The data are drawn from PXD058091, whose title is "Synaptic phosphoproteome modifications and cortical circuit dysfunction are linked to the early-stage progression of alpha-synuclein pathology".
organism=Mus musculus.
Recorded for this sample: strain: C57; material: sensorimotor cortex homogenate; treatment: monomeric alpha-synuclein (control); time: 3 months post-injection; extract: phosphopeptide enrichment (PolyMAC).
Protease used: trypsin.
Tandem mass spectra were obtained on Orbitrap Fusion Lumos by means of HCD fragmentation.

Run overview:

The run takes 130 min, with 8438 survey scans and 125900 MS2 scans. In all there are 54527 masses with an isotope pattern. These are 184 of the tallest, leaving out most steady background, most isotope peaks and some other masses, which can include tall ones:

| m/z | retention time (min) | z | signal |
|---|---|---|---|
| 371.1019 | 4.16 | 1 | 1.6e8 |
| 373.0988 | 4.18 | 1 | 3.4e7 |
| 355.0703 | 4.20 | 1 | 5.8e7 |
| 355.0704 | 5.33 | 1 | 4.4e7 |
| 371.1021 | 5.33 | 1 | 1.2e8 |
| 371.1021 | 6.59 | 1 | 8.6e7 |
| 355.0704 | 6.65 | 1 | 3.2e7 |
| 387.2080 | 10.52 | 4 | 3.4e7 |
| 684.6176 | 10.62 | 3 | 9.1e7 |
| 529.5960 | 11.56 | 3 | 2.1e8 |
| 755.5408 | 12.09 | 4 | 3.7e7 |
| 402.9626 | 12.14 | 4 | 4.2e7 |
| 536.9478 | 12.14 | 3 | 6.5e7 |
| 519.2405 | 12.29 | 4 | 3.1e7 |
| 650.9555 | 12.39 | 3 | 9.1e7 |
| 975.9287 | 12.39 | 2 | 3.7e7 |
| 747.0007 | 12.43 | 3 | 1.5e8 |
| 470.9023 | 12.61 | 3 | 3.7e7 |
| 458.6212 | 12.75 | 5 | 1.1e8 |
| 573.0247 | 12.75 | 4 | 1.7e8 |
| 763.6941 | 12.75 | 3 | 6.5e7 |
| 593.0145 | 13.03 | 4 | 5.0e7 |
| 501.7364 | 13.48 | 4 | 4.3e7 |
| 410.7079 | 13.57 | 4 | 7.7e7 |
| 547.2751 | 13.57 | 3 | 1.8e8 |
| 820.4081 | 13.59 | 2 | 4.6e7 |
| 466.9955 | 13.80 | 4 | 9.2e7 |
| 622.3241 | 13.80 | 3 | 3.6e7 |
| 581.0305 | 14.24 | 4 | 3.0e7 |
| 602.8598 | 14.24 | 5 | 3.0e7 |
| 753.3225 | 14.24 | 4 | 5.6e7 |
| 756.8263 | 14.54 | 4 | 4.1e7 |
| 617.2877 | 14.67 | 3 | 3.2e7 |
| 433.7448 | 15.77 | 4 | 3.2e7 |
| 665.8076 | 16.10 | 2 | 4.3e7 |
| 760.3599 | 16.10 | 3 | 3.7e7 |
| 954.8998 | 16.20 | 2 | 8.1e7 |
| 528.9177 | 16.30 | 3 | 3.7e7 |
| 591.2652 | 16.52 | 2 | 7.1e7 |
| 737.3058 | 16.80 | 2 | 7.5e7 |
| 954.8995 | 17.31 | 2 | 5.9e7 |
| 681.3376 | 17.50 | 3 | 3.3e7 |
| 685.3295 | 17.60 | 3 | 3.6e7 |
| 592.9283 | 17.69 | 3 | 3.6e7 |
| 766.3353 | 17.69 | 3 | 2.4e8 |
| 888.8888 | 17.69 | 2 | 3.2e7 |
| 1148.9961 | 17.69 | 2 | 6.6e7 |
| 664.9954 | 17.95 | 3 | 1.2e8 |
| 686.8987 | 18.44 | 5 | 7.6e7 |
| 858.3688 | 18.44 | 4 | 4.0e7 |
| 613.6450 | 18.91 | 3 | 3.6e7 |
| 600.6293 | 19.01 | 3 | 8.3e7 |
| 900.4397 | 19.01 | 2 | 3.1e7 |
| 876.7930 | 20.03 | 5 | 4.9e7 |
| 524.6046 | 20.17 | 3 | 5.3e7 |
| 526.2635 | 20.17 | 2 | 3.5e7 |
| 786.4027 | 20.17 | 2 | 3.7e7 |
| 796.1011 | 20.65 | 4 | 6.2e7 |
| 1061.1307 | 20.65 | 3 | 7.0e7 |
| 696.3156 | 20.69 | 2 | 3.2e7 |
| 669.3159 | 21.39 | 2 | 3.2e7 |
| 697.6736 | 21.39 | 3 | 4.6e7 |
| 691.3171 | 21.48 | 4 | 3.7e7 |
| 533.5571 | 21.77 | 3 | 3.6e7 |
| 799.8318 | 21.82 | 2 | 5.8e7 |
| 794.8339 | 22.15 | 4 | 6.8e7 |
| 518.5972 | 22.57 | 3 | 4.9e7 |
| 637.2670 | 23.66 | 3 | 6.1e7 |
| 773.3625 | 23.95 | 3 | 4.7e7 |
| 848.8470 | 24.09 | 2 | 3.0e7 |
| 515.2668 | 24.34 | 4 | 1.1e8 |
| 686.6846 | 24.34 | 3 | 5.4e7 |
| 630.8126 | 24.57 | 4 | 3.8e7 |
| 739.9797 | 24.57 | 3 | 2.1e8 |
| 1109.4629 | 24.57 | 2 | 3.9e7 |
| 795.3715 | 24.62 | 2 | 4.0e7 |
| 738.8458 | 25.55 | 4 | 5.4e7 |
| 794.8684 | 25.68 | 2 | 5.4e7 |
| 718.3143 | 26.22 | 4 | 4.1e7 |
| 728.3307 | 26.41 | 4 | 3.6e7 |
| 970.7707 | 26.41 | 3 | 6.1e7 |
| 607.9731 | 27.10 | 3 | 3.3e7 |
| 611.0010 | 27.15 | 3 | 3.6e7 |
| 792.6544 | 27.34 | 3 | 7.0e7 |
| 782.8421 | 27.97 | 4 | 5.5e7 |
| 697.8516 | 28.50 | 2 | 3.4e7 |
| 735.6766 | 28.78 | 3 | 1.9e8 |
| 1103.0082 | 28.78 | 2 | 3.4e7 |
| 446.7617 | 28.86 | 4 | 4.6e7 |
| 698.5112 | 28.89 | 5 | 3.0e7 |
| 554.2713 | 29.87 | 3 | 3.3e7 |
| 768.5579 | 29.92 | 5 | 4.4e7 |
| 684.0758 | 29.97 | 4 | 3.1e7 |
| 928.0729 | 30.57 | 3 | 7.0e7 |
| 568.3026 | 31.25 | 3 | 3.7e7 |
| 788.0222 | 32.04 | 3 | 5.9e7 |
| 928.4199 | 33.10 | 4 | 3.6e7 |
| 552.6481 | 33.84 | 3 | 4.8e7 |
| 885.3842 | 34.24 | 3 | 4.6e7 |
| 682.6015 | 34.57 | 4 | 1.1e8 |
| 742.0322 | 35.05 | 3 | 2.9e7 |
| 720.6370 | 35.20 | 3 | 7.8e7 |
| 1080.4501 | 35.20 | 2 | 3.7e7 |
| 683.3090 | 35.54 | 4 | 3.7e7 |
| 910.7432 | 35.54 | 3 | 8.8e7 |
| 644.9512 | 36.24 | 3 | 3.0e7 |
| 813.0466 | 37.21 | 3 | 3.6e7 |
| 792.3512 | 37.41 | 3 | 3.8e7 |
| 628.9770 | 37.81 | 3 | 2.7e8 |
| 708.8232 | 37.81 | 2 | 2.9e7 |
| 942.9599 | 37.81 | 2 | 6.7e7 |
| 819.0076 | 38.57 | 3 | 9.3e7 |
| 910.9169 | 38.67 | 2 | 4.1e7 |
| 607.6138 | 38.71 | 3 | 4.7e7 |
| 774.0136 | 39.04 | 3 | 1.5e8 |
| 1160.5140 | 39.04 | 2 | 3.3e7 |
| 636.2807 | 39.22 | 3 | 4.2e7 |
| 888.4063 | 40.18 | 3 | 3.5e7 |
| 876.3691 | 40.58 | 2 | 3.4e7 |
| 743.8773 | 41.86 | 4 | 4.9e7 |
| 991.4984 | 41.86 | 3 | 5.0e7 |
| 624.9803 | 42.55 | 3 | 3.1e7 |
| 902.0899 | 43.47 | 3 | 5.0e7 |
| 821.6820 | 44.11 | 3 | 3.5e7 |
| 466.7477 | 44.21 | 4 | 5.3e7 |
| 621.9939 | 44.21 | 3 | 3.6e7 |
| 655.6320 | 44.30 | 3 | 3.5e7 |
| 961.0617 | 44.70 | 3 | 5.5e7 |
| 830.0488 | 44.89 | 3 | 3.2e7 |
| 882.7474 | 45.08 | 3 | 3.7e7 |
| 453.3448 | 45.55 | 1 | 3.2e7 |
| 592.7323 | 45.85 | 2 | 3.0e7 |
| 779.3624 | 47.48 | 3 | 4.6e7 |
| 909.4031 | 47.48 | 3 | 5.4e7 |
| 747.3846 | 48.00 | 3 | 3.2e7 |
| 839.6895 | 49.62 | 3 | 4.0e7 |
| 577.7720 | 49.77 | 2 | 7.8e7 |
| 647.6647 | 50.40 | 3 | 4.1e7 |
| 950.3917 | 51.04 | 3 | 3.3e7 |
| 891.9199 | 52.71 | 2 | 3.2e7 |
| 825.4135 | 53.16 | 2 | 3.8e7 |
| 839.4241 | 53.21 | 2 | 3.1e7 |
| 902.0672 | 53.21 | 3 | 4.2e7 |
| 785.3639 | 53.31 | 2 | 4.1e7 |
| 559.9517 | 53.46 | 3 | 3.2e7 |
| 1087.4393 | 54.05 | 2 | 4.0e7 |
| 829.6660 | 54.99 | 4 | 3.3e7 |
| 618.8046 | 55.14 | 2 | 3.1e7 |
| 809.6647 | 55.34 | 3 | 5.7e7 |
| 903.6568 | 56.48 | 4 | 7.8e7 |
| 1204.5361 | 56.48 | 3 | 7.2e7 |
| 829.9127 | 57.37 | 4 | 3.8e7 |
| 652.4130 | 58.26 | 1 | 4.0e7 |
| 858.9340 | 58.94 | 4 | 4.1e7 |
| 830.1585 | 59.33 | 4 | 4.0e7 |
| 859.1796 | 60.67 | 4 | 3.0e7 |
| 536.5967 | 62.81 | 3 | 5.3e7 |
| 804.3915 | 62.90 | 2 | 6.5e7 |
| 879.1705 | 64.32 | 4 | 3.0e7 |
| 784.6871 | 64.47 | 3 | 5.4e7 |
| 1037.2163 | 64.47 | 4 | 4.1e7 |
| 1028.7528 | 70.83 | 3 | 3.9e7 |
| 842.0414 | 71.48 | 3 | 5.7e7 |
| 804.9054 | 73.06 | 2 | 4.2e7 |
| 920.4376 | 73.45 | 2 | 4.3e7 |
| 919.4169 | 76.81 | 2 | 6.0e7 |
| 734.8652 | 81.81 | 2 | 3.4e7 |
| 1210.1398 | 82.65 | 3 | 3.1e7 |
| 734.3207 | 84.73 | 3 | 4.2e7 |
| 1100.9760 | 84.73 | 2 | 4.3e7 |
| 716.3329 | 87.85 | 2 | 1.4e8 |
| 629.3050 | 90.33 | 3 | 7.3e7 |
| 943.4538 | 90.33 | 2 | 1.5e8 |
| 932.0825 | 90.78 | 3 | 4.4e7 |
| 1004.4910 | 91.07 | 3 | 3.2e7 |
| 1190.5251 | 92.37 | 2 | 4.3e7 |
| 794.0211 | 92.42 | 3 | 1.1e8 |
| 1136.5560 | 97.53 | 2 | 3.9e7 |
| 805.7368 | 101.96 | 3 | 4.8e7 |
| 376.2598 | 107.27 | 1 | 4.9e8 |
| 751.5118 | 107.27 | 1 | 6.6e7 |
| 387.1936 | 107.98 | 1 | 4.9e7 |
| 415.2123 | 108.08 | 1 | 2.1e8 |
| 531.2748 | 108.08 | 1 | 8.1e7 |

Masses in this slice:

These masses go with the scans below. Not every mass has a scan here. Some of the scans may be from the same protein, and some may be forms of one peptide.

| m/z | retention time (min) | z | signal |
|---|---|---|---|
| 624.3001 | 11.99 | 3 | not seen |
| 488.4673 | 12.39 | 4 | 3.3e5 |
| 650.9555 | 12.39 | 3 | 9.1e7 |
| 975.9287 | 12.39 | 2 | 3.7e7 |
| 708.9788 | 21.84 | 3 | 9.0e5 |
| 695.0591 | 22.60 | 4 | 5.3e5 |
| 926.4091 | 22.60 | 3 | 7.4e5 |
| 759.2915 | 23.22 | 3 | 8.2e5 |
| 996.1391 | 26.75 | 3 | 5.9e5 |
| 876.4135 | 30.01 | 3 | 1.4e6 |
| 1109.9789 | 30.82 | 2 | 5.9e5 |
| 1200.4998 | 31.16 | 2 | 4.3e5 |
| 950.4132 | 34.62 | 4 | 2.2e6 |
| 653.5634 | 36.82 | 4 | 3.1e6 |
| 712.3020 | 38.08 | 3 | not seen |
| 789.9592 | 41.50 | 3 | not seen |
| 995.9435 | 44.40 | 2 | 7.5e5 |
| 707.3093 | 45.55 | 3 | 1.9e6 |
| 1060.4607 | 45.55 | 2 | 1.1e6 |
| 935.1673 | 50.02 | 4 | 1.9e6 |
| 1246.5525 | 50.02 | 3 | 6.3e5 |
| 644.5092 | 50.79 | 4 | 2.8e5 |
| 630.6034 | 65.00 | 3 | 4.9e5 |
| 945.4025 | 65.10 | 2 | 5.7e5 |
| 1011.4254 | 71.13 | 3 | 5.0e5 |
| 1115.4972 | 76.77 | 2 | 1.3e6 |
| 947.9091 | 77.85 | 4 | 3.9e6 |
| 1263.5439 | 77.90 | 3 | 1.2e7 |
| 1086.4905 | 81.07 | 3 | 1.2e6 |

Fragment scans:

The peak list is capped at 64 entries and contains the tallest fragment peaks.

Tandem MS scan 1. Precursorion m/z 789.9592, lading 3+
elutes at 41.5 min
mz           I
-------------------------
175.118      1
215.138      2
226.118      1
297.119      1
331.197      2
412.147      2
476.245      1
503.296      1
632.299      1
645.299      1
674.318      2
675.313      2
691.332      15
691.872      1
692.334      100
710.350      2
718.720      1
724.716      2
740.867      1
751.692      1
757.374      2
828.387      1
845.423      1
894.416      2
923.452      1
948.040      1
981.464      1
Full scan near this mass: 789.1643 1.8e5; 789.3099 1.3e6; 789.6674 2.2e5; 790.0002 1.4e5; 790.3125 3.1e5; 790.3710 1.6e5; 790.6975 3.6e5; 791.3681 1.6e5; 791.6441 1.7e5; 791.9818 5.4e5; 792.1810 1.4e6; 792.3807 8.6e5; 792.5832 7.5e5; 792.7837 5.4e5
Rank 1: S(+79.97)RVNS(+79.97)SGES(+79.97)GGESDEFLQSR [0.15]; S(+79.97)RVNSS(+79.97)GES(+79.97)GGESDEFLQSR [0.15]; SRVNS(+79.97)S(+79.97)GES(+79.97)GGESDEFLQSR [0.10]; S(+79.97)RVNS(+79.97)S(+79.97)GESGGESDEFLQSR [0.10]
The doubt is over which residue is modified.
Peak labels (best match):
- 175.118: y1
- 503.296: y4
- 894.416: y7
- 981.464: y8

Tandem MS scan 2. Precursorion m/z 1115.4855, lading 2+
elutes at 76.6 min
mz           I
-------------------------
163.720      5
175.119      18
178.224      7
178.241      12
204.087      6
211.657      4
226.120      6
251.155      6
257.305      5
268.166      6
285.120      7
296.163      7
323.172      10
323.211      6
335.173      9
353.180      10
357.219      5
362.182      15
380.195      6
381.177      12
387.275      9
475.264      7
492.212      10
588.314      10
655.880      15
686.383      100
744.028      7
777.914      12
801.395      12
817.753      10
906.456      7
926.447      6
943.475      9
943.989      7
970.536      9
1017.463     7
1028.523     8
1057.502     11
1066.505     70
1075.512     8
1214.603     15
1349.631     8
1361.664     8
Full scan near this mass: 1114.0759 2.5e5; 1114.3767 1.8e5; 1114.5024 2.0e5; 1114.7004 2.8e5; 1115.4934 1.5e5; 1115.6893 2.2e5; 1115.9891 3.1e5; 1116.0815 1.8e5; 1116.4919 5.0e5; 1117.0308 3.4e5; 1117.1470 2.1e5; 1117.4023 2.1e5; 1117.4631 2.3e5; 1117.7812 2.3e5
Rank 1: QSS(+79.97)IEEDFGEQVDPSDVIR [0.55]; QS(+79.97)SIEEDFGEQVDPSDVIR [0.35]
The doubt is over which residue is modified.
Peak labels (best match):
- 175.119: y1
- 387.275: y3
- 686.383: y6
- 801.395: y7
- 1028.523: y9
- 1214.603: y11
- 1361.664: y12
- 285.120: b3-H3PO4
- 1066.505: prec-H3PO4 2+

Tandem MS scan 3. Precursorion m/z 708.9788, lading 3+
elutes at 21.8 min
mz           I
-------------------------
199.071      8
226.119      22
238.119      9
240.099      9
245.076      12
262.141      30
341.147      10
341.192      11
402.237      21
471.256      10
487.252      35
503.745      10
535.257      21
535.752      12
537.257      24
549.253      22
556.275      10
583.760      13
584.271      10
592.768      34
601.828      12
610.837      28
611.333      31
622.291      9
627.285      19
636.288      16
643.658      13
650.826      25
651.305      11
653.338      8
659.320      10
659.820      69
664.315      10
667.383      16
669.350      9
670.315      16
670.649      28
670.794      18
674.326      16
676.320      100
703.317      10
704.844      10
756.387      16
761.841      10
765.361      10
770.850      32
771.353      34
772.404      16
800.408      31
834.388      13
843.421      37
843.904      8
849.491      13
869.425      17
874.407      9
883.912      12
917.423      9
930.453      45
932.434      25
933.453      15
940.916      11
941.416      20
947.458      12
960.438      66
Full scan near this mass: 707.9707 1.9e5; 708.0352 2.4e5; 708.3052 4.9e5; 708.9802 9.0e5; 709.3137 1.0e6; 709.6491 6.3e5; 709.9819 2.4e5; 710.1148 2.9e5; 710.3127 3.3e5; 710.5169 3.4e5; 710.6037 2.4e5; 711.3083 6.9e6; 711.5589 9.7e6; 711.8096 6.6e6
Rank 1: SPRPQSFC(+57.02)HSSSIS(+79.97)PQDK [0.90]; SPRPQSFC(+57.02)HSSS(+79.97)ISPQDK [0.10]
The doubt is over which residue is modified.
Peak labels (best match):
- 262.141: y2
- 487.252: y4
- 341.192: b3
- 653.338: b6
- 800.408: b7
- 960.438: b8
- 549.253: b9 2+
- 592.768: b10 2+
- 636.288: b11 2+
- 556.275: y5-H3PO4
- 756.387: y7-H3PO4
- 843.421: y8-H3PO4
- 930.453: y9-H3PO4
- 583.760: b10-H2O 2+
- 627.285: b11-H2O 2+
- 670.794: b12-H2O 2+
- 770.850: b14-H3PO4 2+
- 940.916: b17-H3PO4 2+
- 676.320: prec-H3PO4 3+
- 226.119: internal-PQ
- 341.147: internal-PQD
- 771.353: b14-H3PO4 2+ isotope
- 941.416: b17-H3PO4 2+ isotope

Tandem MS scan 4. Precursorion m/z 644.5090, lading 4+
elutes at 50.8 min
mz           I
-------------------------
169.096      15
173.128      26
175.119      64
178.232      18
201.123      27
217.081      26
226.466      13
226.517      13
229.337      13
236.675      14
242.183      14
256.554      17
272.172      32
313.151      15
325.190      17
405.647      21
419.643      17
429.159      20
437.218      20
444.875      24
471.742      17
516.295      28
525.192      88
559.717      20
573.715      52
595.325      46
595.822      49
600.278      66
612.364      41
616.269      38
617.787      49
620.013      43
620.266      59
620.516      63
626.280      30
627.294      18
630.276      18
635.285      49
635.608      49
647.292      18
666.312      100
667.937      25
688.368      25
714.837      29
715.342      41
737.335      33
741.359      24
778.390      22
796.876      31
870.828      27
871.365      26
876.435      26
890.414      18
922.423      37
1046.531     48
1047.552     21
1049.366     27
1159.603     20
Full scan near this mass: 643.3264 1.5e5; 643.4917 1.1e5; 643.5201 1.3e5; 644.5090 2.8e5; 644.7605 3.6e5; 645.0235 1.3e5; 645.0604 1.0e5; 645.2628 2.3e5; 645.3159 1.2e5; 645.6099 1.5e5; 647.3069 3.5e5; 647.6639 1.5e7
Rank 1: SEDT(+79.97)VPEAAS(+79.97)PPPSQGQHYFDR [0.75]; S(+79.97)EDTVPEAAS(+79.97)PPPSQGQHYFDR [0.10]
The doubt is over which residue is modified.
Peak labels (best match):
- 175.119: y1
- 437.218: y3
- 600.278: y4
- 737.335: y5
- 922.423: y7
- 617.787: y10 2+
- 666.312: y11 2+
- 714.837: y12 2+
- 217.081: b2
- 1049.366: b10-H3PO4
- 620.013: prec-H3PO4 4+
- 313.151: internal-PSQ
- 620.266: prec-H3PO4 4+ isotope
- 620.516: prec-H3PO4 4+ 2nd isotope
- 715.342: y12 2+ isotope

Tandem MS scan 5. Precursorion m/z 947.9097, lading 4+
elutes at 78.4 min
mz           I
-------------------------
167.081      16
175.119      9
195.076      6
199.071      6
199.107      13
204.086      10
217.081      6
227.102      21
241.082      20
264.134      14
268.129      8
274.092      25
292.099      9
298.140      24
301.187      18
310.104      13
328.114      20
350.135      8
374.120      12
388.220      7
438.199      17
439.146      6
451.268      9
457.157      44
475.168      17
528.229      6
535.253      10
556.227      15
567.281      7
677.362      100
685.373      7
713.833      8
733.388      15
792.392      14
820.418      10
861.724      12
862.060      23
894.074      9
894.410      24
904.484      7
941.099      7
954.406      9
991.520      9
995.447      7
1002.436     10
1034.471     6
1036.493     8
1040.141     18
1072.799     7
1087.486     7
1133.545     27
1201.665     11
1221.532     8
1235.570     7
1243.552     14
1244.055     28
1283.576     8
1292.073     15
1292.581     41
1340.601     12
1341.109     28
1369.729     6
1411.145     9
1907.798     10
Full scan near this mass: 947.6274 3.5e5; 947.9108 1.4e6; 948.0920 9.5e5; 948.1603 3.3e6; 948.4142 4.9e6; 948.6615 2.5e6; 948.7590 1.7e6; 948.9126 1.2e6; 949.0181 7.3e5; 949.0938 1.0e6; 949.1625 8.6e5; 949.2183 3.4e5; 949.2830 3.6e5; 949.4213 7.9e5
Rank 1: (+42.01)-SEDTVPEAAS(+79.97)PPPSQGQHYFDRFSEDDPEYLR [0.90]
Peak labels:
- 175.119: y1
- 451.268: y3
- 677.362: y5
- 792.392: y6
- 713.833: y11 2+
- 1087.486: y17 2+
- 1243.552: y20 2+
- 1292.073: y21 2+
- 861.724: y21 3+
- 1340.601: y22 2+
- 894.074: y22 3+
- 374.120: b3
- 475.168: b4
- 1283.576: y21-NH3 2+
- 241.082: b2-H2O
- 457.157: b4-H2O
- 556.227: b5-H2O
- 298.140: internal-PEA
- 328.114: internal-DDP
- 862.060: y21 3+ isotope
- 894.410: y22 3+ isotope
- 1244.055: y20 2+ isotope
- 1292.581: y21 2+ isotope
- 1341.109: y22 2+ isotope

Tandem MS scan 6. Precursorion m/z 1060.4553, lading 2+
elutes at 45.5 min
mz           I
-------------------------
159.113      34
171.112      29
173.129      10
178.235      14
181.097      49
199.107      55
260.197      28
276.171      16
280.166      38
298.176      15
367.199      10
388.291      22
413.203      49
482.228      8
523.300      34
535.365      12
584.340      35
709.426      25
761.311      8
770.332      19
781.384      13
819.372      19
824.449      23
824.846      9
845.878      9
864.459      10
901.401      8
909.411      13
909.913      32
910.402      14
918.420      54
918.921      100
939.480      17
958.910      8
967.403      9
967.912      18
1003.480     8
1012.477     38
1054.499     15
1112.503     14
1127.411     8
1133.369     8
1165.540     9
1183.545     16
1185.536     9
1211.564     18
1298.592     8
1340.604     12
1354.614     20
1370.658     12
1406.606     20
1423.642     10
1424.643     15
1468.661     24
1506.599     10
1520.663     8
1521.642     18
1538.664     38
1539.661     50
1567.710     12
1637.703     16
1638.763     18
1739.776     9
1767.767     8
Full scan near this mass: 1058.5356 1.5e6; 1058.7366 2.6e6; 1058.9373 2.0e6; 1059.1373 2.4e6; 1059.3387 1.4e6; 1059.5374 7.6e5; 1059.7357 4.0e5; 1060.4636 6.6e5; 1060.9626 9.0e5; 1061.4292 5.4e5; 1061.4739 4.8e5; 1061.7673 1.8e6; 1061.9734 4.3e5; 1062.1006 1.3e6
Rank 1: SVPTVDS(+79.97)GNEDDDSSFKIK [0.99]
Peak labels:
- 260.197: y2
- 388.291: y3
- 535.365: y4
- 709.426: y6
- 824.449: y7
- 939.480: y8
- 1054.499: y9
- 1183.545: y10
- 1354.614: y12
- 761.311: y13 2+
- 967.403: y17 2+
- 1165.540: y10-H2O
- 1423.642: y13-H3PO4
- 1538.664: y14-H3PO4
- 819.372: y15-H3PO4 2+
- 918.420: y17-H3PO4 2+
- 367.199: b4-H2O
- 159.113: a2
- 280.166: internal-VPT-H2O
- 298.176: internal-VPT
- 413.203: internal-PTVD
- 918.921: y17-H3PO4 2+ isotope
- 967.912: y17 2+ isotope
- 1424.643: y13-H3PO4 isotope
- 1539.661: y14-H3PO4 isotope

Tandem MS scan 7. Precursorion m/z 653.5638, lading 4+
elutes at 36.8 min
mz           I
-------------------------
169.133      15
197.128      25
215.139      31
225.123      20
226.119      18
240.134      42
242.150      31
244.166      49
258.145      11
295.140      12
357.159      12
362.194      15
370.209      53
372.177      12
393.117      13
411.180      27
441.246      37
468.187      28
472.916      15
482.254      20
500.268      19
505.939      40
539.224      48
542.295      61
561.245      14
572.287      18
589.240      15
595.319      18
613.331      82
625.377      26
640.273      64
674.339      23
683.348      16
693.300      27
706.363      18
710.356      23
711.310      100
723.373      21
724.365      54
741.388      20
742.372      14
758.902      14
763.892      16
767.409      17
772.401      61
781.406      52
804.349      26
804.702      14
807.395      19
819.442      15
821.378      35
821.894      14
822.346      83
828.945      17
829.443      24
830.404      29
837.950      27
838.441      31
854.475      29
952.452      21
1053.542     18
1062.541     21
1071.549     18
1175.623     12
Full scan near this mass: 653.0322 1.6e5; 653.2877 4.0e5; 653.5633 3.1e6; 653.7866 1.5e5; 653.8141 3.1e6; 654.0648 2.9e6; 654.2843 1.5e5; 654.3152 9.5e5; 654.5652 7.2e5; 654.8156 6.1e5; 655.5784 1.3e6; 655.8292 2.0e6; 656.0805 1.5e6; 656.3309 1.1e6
Rank 1: ELEKPMQSKPQS(+79.97)PVIQATAGS(+79.97)PK [0.80]; ELEKPMQS(+79.97)KPQSPVIQATAGS(+79.97)PK [0.20]
The doubt is over which residue is modified.
Peak labels (best match):
- 244.166: y2
- 468.187: y4
- 539.224: y5
- 640.273: y6
- 711.310: y7
- 952.452: y9
- 372.177: b3
- 500.268: b4
- 1071.549: b9
- 830.404: b14 2+
- 370.209: y4-H3PO4
- 441.246: y5-H3PO4
- 542.295: y6-H3PO4
- 613.331: y7-H3PO4
- 693.300: y7-H2O
- 741.388: y8-H3PO4
- 822.346: y8-NH3
- 411.180: y8-H2O 2+
- 854.475: y9-H3PO4
- 225.123: b2-H2O
- 710.356: b6-H2O
- 1053.542: b9-H2O
- 683.348: b12-H3PO4 2+
- 781.406: b14-H3PO4 2+
- 837.950: b15-H3PO4 2+
- 215.139: a2
- 169.133: internal-PV-CO
- 197.128: internal-PV
- 226.119: internal-PQ
- 240.134: internal-EK-H2O
- 242.150: internal-IQ
- 258.145: internal-EK
- 357.159: internal-PMQ
- 393.117: internal-PQS(+79.97)
- 572.287: internal-PMQSK
- 589.240: internal-PQS(+79.97)PV

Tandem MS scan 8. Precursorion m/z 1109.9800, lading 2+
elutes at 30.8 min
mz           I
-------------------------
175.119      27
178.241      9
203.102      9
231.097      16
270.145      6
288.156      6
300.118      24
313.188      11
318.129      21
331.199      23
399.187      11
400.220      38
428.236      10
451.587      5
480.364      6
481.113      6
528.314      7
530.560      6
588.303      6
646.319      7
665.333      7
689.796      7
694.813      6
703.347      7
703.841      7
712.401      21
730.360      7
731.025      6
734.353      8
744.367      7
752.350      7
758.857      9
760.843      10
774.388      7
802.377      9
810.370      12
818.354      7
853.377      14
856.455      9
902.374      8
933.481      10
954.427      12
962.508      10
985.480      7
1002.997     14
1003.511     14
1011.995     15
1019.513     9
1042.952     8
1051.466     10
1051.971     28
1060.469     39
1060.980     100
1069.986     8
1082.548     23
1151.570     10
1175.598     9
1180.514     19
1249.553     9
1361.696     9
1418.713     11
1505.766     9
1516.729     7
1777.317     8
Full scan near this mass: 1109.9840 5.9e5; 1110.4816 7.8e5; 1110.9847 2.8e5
Rank 1: TESVTSGPLS(+79.97)PEGSPSKS(+79.97)PSK [0.95]
Peak labels:
- 331.199: y3
- 810.370: y7
- 954.427: y9
- 1180.514: y11
- 231.097: b2
- 318.129: b3
- 313.188: y3-H2O
- 400.220: y4-H3PO4
- 528.314: y5-H3PO4
- 712.401: y7-H3PO4
- 856.455: y9-H3PO4
- 985.480: y10-H3PO4
- 1082.548: y11-H3PO4
- 1249.553: y12-H3PO4
- 758.857: y15-H3PO4 2+
- 802.377: y16-H3PO4 2+
- 300.118: b3-H2O
- 399.187: b4-H2O
- 203.102: a2
- 1060.980: prec-H3PO4 2+
- 270.145: internal-SVT-H2O
- 288.156: internal-SVT

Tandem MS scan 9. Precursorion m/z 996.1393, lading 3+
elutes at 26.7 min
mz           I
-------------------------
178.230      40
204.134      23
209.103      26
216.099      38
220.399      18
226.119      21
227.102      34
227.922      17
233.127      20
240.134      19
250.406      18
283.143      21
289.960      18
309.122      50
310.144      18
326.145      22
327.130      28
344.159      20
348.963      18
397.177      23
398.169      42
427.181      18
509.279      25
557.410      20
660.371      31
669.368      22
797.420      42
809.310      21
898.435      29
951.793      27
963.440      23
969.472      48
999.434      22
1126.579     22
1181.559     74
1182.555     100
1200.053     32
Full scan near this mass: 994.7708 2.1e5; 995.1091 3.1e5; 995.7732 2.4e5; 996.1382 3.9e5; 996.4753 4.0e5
Rank 1: QSQAQS(+79.97)KPTTPEKAELPN(+0.98)GDHAQSGLGK at M+1 [0.90]
Peak labels:
- 204.134: y2
- 660.371: y7
- 797.420: y8
- 969.472: y10
- 1181.559: y12
- 216.099: b2
- 344.159: b3
- 326.145: b3-H2O
- 327.130: b3-NH3
- 397.177: b4-H2O
- 398.169: b4-NH3
- 1182.555: y12 isotope

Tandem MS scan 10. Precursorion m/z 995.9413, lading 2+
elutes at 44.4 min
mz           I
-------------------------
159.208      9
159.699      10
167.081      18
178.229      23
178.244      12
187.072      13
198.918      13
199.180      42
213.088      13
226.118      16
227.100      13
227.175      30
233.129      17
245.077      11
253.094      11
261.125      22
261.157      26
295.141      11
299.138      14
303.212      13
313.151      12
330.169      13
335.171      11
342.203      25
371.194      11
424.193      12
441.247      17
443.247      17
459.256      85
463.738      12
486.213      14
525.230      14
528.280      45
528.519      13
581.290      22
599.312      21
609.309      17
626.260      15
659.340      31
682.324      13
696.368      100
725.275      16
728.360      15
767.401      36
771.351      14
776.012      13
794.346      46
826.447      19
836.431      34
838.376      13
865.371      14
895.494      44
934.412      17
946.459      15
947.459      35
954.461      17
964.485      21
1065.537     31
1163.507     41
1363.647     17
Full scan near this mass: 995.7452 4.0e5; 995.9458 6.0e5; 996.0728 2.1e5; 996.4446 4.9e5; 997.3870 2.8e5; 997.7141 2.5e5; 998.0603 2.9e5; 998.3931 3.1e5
Rank 1: ILDTSSLTQS(+79.97)APAS(+79.97)PTNK [0.55]; ILDTSSLT(+79.97)QSAPAS(+79.97)PTNK [0.40]
The doubt is over which residue is modified.
Peak labels (best match):
- 261.157: y2
- 459.256: y4
- 626.260: y5
- 794.346: y7
- 865.371: y8
- 227.175: b2
- 342.203: b3
- 443.247: b4
- 441.247: y4-H2O
- 528.280: y5-H3PO4
- 696.368: y7-H3PO4
- 767.401: y8-H3PO4
- 934.412: y9-H3PO4
- 1163.507: y11-H3PO4
- 1363.647: y13-H3PO4
- 682.324: y13-H3PO4 2+
- 599.312: b6-H2O
- 199.180: a2
- 295.141: internal-PTN-H2O
- 313.151: internal-PTN

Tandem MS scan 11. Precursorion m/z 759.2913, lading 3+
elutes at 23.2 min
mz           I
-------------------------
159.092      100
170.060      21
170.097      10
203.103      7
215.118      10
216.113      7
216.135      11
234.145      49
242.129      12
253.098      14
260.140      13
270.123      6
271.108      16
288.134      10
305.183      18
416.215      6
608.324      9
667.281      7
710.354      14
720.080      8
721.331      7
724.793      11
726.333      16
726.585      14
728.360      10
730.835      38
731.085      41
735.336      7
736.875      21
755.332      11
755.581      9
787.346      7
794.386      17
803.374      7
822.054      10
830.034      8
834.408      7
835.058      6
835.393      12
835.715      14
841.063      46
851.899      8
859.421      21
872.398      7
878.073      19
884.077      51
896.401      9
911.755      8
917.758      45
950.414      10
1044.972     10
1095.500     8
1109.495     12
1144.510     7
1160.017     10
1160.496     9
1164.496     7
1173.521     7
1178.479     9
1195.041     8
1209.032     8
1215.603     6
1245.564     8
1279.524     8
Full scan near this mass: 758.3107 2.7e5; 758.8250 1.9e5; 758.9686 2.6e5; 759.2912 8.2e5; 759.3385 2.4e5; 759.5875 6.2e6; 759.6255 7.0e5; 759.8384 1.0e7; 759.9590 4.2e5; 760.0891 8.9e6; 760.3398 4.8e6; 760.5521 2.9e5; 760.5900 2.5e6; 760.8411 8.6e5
Rank 1: KT(+79.97)S(+79.97)FDENDSEELEDKDSK [0.25]; KT(+79.97)SFDENDS(+79.97)EELEDKDSK [0.20]; KTS(+79.97)FDENDS(+79.97)EELEDKDSK [0.15]
The doubt is over which residue is modified.
Peak labels (best match):
- 234.145: y2
- 721.331: y6
- 834.408: y7
- 216.135: y2-H2O
- 288.134: y5-NH3 2+

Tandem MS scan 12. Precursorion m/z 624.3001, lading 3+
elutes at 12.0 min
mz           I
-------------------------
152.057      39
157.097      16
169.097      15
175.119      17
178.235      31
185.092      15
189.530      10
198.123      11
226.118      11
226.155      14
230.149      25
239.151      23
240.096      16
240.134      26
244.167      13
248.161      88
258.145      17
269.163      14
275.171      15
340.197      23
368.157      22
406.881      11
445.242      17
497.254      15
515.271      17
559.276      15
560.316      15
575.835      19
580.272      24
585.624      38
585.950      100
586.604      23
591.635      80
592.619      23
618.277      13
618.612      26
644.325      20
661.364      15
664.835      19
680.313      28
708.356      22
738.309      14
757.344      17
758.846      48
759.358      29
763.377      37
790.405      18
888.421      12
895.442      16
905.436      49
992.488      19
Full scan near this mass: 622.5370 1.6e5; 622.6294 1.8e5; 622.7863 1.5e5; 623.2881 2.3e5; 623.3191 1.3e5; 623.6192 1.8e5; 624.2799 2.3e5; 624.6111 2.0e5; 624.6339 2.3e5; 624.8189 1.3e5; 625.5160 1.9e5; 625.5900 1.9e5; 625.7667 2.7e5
Rank 1: AGTKSPAVS(+79.97)PSKTSEDTK [0.90]
Peak labels:
- 248.161: y2
- 680.313: y6
- 895.442: y8
- 992.488: y9
- 757.344: y14 2+
- 445.242: b5
- 230.149: y2-H2O
- 790.405: y7-H2O
- 664.835: y13-H3PO4 2+
- 708.356: y14-H3PO4 2+
- 340.197: b4-H2O
- 763.377: b16-H3PO4 2+
- 591.635: prec-H3PO4 3+

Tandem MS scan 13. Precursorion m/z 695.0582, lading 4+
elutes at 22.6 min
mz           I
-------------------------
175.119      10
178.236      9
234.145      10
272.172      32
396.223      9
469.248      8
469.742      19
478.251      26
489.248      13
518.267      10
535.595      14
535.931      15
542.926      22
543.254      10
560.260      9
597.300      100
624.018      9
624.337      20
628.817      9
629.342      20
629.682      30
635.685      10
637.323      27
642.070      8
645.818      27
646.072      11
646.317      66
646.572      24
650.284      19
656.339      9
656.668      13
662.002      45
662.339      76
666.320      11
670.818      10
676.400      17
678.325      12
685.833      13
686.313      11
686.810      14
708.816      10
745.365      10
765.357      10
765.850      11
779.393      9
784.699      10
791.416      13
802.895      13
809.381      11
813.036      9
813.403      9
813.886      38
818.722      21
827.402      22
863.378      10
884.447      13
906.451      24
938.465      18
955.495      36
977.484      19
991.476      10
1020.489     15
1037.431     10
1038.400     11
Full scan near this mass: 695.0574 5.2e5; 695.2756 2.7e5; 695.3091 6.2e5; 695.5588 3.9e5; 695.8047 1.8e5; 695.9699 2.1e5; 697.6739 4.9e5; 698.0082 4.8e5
Rank 1: KTARPNSEAPLS(+79.97)GS(+79.97)EDADDSNKLSK [0.90]
Peak labels:
- 234.145: y2
- 676.400: y6
- 791.416: y7
- 906.451: y8
- 977.484: y9
- 489.248: y9 2+
- 955.495: b9
- 478.251: b9 2+
- 938.465: b9-NH3
- 469.248: b9-H2O 2+
- 469.742: b9-NH3 2+
- 518.267: b10-NH3 2+
- 686.810: b13-NH3 2+

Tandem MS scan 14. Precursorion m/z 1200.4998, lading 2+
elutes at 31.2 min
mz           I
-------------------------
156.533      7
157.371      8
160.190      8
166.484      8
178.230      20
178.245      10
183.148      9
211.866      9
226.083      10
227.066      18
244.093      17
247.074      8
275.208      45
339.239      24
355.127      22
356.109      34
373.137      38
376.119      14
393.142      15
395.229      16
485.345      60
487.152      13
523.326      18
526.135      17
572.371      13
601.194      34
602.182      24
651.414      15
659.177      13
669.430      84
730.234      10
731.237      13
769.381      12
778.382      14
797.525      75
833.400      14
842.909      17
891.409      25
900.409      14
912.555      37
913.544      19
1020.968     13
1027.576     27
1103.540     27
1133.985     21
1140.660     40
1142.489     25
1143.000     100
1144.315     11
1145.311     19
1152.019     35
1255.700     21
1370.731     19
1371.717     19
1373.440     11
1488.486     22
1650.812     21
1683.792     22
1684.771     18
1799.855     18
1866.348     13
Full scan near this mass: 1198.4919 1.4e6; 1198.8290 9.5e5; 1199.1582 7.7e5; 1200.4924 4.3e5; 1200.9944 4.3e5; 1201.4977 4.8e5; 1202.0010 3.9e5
Rank 1: QDEMDES(+79.97)DDDLDDKPSPIKK [0.99]
Peak labels:
- 275.208: y2
- 485.345: y4
- 572.371: y5
- 669.430: y6
- 797.525: y7
- 912.555: y8
- 1027.576: y9
- 1140.660: y10
- 1255.700: y11
- 1370.731: y12
- 891.409: y15 2+
- 244.093: b2
- 373.137: b3
- 1145.311: b9
- 651.414: y6-H2O
- 1683.792: y15-H3PO4
- 226.083: b2-H2O
- 227.066: b2-NH3
- 355.127: b3-H2O
- 356.109: b3-NH3
- 487.152: b4-NH3
- 601.194: b5-H2O
- 602.182: b5-NH3
- 730.234: b6-H2O
- 247.074: internal-MD
- 339.239: internal-PIK
- 376.119: internal-DEM
- 395.229: internal-PSPI
- 523.326: internal-PSPIK

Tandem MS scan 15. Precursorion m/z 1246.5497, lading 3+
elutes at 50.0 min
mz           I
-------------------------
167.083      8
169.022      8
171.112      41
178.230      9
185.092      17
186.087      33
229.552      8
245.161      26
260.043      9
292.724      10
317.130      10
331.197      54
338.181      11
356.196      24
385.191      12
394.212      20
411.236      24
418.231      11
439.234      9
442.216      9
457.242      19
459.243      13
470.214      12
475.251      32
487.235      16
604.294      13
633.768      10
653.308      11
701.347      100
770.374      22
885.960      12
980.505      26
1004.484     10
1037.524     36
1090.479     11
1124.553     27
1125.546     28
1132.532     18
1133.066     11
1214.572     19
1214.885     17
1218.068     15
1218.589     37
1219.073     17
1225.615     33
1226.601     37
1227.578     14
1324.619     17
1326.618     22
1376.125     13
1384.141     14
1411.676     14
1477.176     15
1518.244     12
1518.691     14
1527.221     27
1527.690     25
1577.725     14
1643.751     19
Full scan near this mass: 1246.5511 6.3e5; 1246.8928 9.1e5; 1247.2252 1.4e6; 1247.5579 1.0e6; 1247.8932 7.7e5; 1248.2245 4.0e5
Rank 1: GLGQMTTNADTDGDSYKDKTESVTSGPLS(+79.97)PEGSPSK [0.90]
Peak labels:
- 331.197: y3
- 418.231: y4
- 475.251: y5
- 604.294: y6
- 701.347: y7
- 171.112: b2
- 356.196: b4
- 487.235: b5
- 1090.479: b11
- 457.242: y5-H2O
- 770.374: y8-H3PO4
- 980.505: y10-H3PO4
- 1037.524: y11-H3PO4
- 1124.553: y12-H3PO4
- 1225.615: y13-H3PO4
- 1218.068: y24-H3PO4 2+
- 338.181: b4-H2O
- 470.214: b5-NH3
- 1518.691: b30-H3PO4 2+
- 167.083: internal-SP-H2O
- 185.092: internal-SP
- 186.087: internal-GQ
- 317.130: internal-GQM

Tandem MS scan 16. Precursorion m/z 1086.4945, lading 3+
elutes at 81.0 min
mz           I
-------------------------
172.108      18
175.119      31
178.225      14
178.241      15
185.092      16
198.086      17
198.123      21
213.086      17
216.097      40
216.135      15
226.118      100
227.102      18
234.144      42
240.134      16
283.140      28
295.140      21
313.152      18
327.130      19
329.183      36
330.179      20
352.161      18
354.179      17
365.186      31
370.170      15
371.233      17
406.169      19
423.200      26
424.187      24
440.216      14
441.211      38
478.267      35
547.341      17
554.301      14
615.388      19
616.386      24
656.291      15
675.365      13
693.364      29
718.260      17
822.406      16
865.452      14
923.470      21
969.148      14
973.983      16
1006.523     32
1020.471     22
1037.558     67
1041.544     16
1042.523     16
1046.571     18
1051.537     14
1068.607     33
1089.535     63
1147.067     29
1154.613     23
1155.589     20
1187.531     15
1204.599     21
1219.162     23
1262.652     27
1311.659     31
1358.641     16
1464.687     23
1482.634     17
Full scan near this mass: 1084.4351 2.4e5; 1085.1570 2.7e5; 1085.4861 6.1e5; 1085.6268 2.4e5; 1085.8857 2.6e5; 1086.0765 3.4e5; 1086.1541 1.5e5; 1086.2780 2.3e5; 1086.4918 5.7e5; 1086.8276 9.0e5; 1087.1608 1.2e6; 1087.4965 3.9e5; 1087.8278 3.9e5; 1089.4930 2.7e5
Rank 1: SAGPQSQLLASVIAEKS(+79.97)RS(+79.97)PS(+79.97)TESQLMSK [0.20]; SAGPQSQLLAS(+79.97)VIAEKSRS(+79.97)PS(+79.97)TESQLMSK [0.15]; SAGPQSQLLASVIAEKS(+79.97)RS(+79.97)PST(+79.97)ESQLMSK [0.10]; SAGPQSQLLAS(+79.97)VIAEKSRS(+79.97)PST(+79.97)ESQLMSK [0.05]
The doubt is over which residue is modified.
Peak labels (best match):
- 234.144: y2
- 365.186: y3
- 478.267: y4
- 693.364: y6
- 822.406: y7
- 216.097: b3
- 313.152: b4
- 441.211: b5
- 656.291: b7
- 216.135: y2-H2O
- 1089.535: y10-H3PO4
- 198.086: b3-H2O
- 295.140: b4-H2O
- 423.200: b5-H2O
- 424.187: b5-NH3
- 865.452: b9-NH3
- 226.118: internal-AGP
- 283.140: internal-GPQ
- 329.183: internal-SQL
- 354.179: internal-AGPQ
- 370.170: internal-GPQS
- 371.233: internal-LASV

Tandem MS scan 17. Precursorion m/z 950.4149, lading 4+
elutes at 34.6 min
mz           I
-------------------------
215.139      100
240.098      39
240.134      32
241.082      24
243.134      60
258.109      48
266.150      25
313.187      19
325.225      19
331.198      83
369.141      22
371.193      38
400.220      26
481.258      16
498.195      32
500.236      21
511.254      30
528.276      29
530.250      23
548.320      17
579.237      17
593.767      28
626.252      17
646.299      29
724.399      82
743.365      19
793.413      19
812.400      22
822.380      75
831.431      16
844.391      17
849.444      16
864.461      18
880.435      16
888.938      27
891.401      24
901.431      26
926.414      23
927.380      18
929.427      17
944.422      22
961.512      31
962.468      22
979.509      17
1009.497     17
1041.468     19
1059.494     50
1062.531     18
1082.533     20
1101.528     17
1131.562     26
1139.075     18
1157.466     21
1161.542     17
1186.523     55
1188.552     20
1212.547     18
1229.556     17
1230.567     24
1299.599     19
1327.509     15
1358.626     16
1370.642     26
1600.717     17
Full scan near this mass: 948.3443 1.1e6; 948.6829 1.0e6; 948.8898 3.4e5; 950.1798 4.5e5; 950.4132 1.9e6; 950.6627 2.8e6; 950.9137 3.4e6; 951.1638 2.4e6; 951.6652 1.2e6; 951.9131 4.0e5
Rank 1: LEQEQEGEKDIATEKPGS(+79.97)PVKST(+79.97)PAS(+79.97)PVQS(+79.97)PSK [0.40]; LEQEQEGEKDIATEKPGS(+79.97)PVKS(+79.97)TPAS(+79.97)PVQS(+79.97)PSK [0.20]; LEQEQEGEKDIATEKPGSPVKS(+79.97)T(+79.97)PAS(+79.97)PVQS(+79.97)PSK [0.05]
The doubt is over which residue is modified.
Peak labels (best match):
- 331.198: y3
- 498.195: y4
- 626.252: y5
- 822.380: y7
- 1157.466: y10
- 579.237: y10 2+
- 243.134: b2
- 371.193: b3
- 500.236: b4
- 1186.523: b10
- 593.767: b10 2+
- 1299.599: b11
- 1370.642: b12
- 1600.717: b14
- 313.187: y3-H2O
- 400.220: y4-H3PO4
- 528.276: y5-H3PO4
- 724.399: y7-H3PO4
- 891.401: y8-H3PO4
- 1059.494: y10-H3PO4
- 530.250: y10-H3PO4 2+
- 215.139: a2
- 240.098: internal-EQ-H2O
- 258.109: internal-EQ
- 325.225: internal-PVK
- 646.299: internal-PGS(+79.97)PVK

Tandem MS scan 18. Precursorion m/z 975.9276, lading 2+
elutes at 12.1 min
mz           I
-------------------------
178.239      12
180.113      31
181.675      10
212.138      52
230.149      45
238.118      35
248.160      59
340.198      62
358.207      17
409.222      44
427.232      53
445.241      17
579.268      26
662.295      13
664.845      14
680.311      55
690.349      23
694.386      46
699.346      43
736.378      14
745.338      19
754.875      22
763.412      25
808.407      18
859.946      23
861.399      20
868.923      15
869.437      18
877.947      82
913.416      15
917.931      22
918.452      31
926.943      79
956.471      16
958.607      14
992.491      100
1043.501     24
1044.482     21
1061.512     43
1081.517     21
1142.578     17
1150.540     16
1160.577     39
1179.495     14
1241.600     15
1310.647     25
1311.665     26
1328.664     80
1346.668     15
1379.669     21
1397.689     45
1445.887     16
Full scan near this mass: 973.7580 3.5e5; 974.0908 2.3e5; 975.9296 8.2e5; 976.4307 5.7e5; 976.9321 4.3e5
Compared with scan 12, the neutral mass is about 79.96 Da heavier. Recurring here: that scan's y2, y6 and y9.
Rank 1: AGTKS(+79.97)PAVS(+79.97)PSKTSEDTK [0.95]; AGT(+79.97)KSPAVS(+79.97)PSKTSEDTK [0.05]
The doubt is over which residue is modified.
Peak labels (best match):
- 248.160: y2
- 579.268: y5
- 680.311: y6
- 808.407: y7
- 992.491: y9
- 358.207: b4
- 230.149: y2-H2O
- 662.295: y6-H2O
- 1061.512: y10-H3PO4
- 1160.577: y11-H3PO4
- 1328.664: y13-H3PO4
- 664.845: y13-H3PO4 2+
- 340.198: b4-H2O
- 427.232: b5-H3PO4
- 694.386: b8-H3PO4
- 926.943: prec-H3PO4 2+

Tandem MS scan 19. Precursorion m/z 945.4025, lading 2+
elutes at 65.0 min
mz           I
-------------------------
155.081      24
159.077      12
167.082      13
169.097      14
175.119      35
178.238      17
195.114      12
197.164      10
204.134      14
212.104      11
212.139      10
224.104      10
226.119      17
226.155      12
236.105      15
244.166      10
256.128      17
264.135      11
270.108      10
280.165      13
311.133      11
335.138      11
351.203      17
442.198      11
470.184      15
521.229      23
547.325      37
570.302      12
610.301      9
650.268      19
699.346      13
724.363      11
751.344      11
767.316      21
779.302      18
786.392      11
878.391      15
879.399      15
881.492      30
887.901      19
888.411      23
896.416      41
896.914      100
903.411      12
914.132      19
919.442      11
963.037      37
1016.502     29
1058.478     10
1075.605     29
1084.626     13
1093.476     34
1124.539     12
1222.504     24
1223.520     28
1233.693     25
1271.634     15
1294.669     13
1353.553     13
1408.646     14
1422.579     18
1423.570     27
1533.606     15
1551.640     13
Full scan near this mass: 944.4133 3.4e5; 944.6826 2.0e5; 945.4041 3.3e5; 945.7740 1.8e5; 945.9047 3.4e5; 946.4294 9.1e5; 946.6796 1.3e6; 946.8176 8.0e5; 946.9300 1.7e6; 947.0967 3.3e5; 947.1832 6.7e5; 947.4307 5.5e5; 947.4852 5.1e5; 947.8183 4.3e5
Rank 1: KLQS(+79.97)MESQVEEWC(+57.02)R [0.99]
Peak labels:
- 175.119: y1
- 521.229: y3
- 650.268: y4
- 779.302: y5
- 878.391: y6
- 1093.476: y8
- 1222.504: y9
- 1353.553: y10
- 1422.579: y11-H3PO4
- 570.302: b5-H3PO4
- 699.346: b6-H3PO4
- 786.392: b7-H3PO4
- 1223.520: b10-NH3
- 896.416: prec-H3PO4 2+
- 879.399: y6 isotope

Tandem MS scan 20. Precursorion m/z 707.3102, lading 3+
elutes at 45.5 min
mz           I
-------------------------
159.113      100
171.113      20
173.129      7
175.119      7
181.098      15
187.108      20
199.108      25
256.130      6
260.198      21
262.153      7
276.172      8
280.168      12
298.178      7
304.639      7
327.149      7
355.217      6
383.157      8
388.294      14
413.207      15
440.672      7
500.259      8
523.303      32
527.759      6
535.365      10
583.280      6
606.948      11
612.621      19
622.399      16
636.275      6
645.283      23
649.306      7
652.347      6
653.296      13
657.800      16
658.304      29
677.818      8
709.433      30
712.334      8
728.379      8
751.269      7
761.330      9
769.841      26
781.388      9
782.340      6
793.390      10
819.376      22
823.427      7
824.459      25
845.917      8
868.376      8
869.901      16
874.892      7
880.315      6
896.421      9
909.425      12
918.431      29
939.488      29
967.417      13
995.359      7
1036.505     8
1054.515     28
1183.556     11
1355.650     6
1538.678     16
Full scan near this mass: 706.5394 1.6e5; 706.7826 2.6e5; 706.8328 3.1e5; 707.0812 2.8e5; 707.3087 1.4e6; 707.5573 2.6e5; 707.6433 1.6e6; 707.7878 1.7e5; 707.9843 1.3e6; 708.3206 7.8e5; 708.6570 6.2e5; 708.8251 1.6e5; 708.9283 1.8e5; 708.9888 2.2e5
The same neutral mass as scan 6, in a different charge state and at about the same time. Recurring here: that scan's y3, y4, y6, y7, y8, y9, y10 and y17 2+.
Rank 1: SVPTVDS(+79.97)GNEDDDSSFKIK [0.99]
Peak labels:
- 260.198: y2
- 388.294: y3
- 535.365: y4
- 622.399: y5
- 709.433: y6
- 355.217: y6 2+
- 824.459: y7
- 939.488: y8
- 1054.515: y9
- 527.759: y9 2+
- 1183.556: y10
- 649.306: y11 2+
- 677.818: y12 2+
- 868.376: y15 2+
- 967.417: y17 2+
- 645.283: y17 3+
- 187.108: b2
- 1036.505: y9-H2O
- 583.280: y10-H2O 2+
- 712.334: y13-H3PO4 2+
- 1538.678: y14-H3PO4
- 769.841: y14-H3PO4 2+
- 819.376: y15-H3PO4 2+
- 869.901: y16-H3PO4 2+
- 918.431: y17-H3PO4 2+
- 159.113: a2
- 171.113: internal-PT-CO
- 181.098: internal-PT-H2O
- 199.108: internal-PT
- 276.172: internal-FK
- 280.168: internal-VPT-H2O
- 298.178: internal-VPT
- 413.207: internal-PTVD

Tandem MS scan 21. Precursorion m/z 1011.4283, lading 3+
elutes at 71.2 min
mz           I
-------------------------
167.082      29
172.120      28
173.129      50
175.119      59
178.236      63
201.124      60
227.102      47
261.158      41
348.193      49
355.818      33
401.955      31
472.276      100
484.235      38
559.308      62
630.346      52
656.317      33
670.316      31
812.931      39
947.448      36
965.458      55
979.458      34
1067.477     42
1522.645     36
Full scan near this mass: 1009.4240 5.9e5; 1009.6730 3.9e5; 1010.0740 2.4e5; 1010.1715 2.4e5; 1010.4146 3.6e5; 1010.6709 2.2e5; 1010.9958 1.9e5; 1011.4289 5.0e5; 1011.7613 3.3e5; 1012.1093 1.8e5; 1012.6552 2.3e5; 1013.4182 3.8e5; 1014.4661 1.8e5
Rank 1: SLFLEQSSAGQYTNS(+79.97)DEEDGYASPEVK at M+1 [0.25]; SLFLEQSSAGQYT(+79.97)NSDEEDGYASPEVK at M+1 [0.10]; SLFLEQSSAGQYT(+79.97)N(+0.98)SDEEDGYASPEVK [0.05]; SLFLEQS(+79.97)SAGQYTNSDEEDGYASPEVK at M+1 [0.05]
Peak labels (best match):
- 472.276: y4
- 559.308: y5
- 630.346: y6
- 965.458: y9
- 201.124: b2
- 348.193: b3
- 947.448: y9-H2O
- 173.129: a2
- 227.102: internal-PE
- 261.158: internal-LF

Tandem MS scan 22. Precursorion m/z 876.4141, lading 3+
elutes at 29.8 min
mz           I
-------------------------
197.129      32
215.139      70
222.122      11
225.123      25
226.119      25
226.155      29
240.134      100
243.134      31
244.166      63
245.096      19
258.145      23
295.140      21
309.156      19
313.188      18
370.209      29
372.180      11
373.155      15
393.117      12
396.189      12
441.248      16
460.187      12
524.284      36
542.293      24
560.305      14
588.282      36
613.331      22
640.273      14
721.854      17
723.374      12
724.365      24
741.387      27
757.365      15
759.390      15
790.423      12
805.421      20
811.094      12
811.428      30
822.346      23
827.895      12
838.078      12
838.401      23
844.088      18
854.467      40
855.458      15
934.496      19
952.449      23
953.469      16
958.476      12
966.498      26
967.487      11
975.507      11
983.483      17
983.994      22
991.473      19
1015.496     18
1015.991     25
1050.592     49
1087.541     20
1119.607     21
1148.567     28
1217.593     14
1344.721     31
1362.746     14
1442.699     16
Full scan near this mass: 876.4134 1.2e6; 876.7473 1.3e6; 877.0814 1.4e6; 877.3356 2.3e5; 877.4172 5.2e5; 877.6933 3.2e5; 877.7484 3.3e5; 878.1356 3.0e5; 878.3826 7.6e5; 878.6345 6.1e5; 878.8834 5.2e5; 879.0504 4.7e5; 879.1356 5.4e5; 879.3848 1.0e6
Rank 1: ELEKPM(+15.99)QSKPQS(+79.97)PVIQATAGS(+79.97)PK [0.99]
Peak labels:
- 244.166: y2
- 640.273: y6
- 952.449: y9
- 1148.567: y11
- 243.134: b2
- 372.180: b3
- 1087.541: b9
- 838.401: b14 2+
- 226.155: y2-H2O
- 313.188: y3-H3PO4
- 370.209: y4-H3PO4
- 441.248: y5-H3PO4
- 542.293: y6-H3PO4
- 613.331: y7-H3PO4
- 741.387: y8-H3PO4
- 822.346: y8-NH3
- 854.467: y9-H3PO4
- 1050.592: y11-H3PO4
- 1217.593: y12-H3PO4
- 1442.699: y14-H3PO4
- 721.854: y14-H3PO4 2+
- 1015.496: y19-H3PO4 2+
- 225.123: b2-H2O
- 215.139: a2
- 197.129: internal-PV
- 226.119: internal-PQ
- 240.134: internal-EK-H2O
- 245.096: internal-PM(+15.99)
- 258.145: internal-EK
- 373.155: internal-PM(+15.99)Q
- 393.117: internal-PQS(+79.97)
- 460.187: internal-PM(+15.99)QS
- 588.282: internal-PM(+15.99)QSK
- 1015.991: y19-H3PO4 2+ isotope

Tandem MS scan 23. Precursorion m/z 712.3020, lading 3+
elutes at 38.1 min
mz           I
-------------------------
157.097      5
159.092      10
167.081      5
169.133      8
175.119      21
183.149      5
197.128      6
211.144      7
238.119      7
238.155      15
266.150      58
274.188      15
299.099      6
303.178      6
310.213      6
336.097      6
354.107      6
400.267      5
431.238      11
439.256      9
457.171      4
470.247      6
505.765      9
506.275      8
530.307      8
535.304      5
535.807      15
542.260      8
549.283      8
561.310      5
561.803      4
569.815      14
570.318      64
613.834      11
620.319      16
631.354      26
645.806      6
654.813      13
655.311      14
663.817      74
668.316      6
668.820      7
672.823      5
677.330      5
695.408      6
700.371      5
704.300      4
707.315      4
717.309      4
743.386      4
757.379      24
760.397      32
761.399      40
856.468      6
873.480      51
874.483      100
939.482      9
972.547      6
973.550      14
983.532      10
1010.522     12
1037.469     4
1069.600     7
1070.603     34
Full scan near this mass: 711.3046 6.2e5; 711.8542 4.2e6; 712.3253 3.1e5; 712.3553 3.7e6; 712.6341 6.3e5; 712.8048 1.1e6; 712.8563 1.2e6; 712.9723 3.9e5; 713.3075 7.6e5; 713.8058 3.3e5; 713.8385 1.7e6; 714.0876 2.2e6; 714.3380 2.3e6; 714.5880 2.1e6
Rank 1: no reliable match

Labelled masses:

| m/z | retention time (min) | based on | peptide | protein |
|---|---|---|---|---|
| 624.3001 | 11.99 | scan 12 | AGTKSPAVS(+79.97)PSKTSEDTK | Add2 |
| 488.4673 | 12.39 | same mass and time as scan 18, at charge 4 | AGTKS(+79.97)PAVS(+79.97)PSKTSEDTK (site uncertain) | Add2 |
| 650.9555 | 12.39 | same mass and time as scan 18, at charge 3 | AGTKS(+79.97)PAVS(+79.97)PSKTSEDTK (site uncertain) | Add2 |
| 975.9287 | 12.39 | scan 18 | AGTKS(+79.97)PAVS(+79.97)PSKTSEDTK (site uncertain) | Add2 |
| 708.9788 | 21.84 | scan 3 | SPRPQSFC(+57.02)HSSSIS(+79.97)PQDK (site uncertain) | Asap1 |
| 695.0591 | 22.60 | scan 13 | KTARPNSEAPLS(+79.97)GS(+79.97)EDADDSNKLSK | Eif5b |
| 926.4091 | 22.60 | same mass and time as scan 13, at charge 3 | KTARPNSEAPLS(+79.97)GS(+79.97)EDADDSNKLSK | Eif5b |
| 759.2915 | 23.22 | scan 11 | KT(+79.97)S(+79.97)FDENDSEELEDKDSK (only a guess) | Eif5b, if the peptide is right |
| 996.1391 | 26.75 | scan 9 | QSQAQS(+79.97)KPTTPEKAELPN(+0.98)GDHAQSGLGK at M+1 | Arfgef2 |
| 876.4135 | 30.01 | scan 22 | ELEKPM(+15.99)QSKPQS(+79.97)PVIQATAGS(+79.97)PK | Arfgef2 |
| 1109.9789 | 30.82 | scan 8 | TESVTSGPLS(+79.97)PEGSPSKS(+79.97)PSK | Add2 |
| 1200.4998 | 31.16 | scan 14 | QDEMDES(+79.97)DDDLDDKPSPIKK | Asap1 |
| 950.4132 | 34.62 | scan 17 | LEQEQEGEKDIATEKPGS(+79.97)PVKST(+79.97)PAS(+79.97)PVQS(+79.97)PSK (only a guess) | Add2, if the peptide is right |
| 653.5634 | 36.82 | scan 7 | ELEKPMQSKPQS(+79.97)PVIQATAGS(+79.97)PK (site uncertain) | Arfgef2 |
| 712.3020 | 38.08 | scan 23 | not assigned | - |
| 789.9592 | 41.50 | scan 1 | S(+79.97)RVNS(+79.97)SGES(+79.97)GGESDEFLQSR (only a guess) | Eif5b, if the peptide is right |
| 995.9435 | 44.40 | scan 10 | ILDTSSLTQS(+79.97)APAS(+79.97)PTNK (site uncertain) | Rptor |
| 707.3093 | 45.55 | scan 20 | SVPTVDS(+79.97)GNEDDDSSFKIK | Eif5b |
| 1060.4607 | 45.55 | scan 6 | SVPTVDS(+79.97)GNEDDDSSFKIK | Eif5b |
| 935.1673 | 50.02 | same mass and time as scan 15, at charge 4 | GLGQMTTNADTDGDSYKDKTESVTSGPLS(+79.97)PEGSPSK | Add2 |
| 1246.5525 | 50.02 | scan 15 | GLGQMTTNADTDGDSYKDKTESVTSGPLS(+79.97)PEGSPSK | Add2 |
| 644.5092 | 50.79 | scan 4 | SEDT(+79.97)VPEAAS(+79.97)PPPSQGQHYFDR (site uncertain) | Add2 |
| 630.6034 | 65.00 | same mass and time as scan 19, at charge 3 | KLQS(+79.97)MESQVEEWC(+57.02)R | Sptbn4 |
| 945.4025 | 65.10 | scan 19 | KLQS(+79.97)MESQVEEWC(+57.02)R | Sptbn4 |
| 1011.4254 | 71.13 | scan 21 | SLFLEQSSAGQYTNS(+79.97)DEEDGYASPEVK at M+1 (only a guess) | Rimbp2, if the peptide is right |
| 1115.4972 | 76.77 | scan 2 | QSS(+79.97)IEEDFGEQVDPSDVIR (site uncertain) | Rimbp2 |
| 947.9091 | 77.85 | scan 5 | (+42.01)-SEDTVPEAAS(+79.97)PPPSQGQHYFDRFSEDDPEYLR | Add2 |
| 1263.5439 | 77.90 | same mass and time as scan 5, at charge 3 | (+42.01)-SEDTVPEAAS(+79.97)PPPSQGQHYFDRFSEDDPEYLR | Add2 |
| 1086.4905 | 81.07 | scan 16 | SAGPQSQLLASVIAEKS(+79.97)RS(+79.97)PS(+79.97)TESQLMSK (only a guess) | Add2, if the peptide is right |

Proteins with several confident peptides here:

- Scans 3 and 14: 2 peptides of Arf-GAP with SH3 domain, ANK repeat and PH domain-containing protein 1 (Asap1, Q9QWY8). These scans cover residues 726-745 and 748-765 of its 1147 residues.
- Scans 4, 5, 8, 12, 15 and 18: 5 peptides of Beta-adducin (Add2, Q9QYB8). These scans cover residues 2-33, 610-627 and 664-703 of its 725 residues. Scans 16 and 17 may belong here too.
- Scans 6, 13 and 20: 2 peptides of Eukaryotic translation initiation factor 5B (Eif5b, Q05D44). These scans cover residues 126-150 and 209-227 of its 1216 residues. Scans 1 and 11 may belong here too.
- Scans 7, 9 and 22: 2 peptides of Brefeldin A-inhibited guanine nucleotide-exchange protein 2 (Arfgef2, A2A5R2). These scans cover residues 207-229 and 235-262 of its 1792 residues.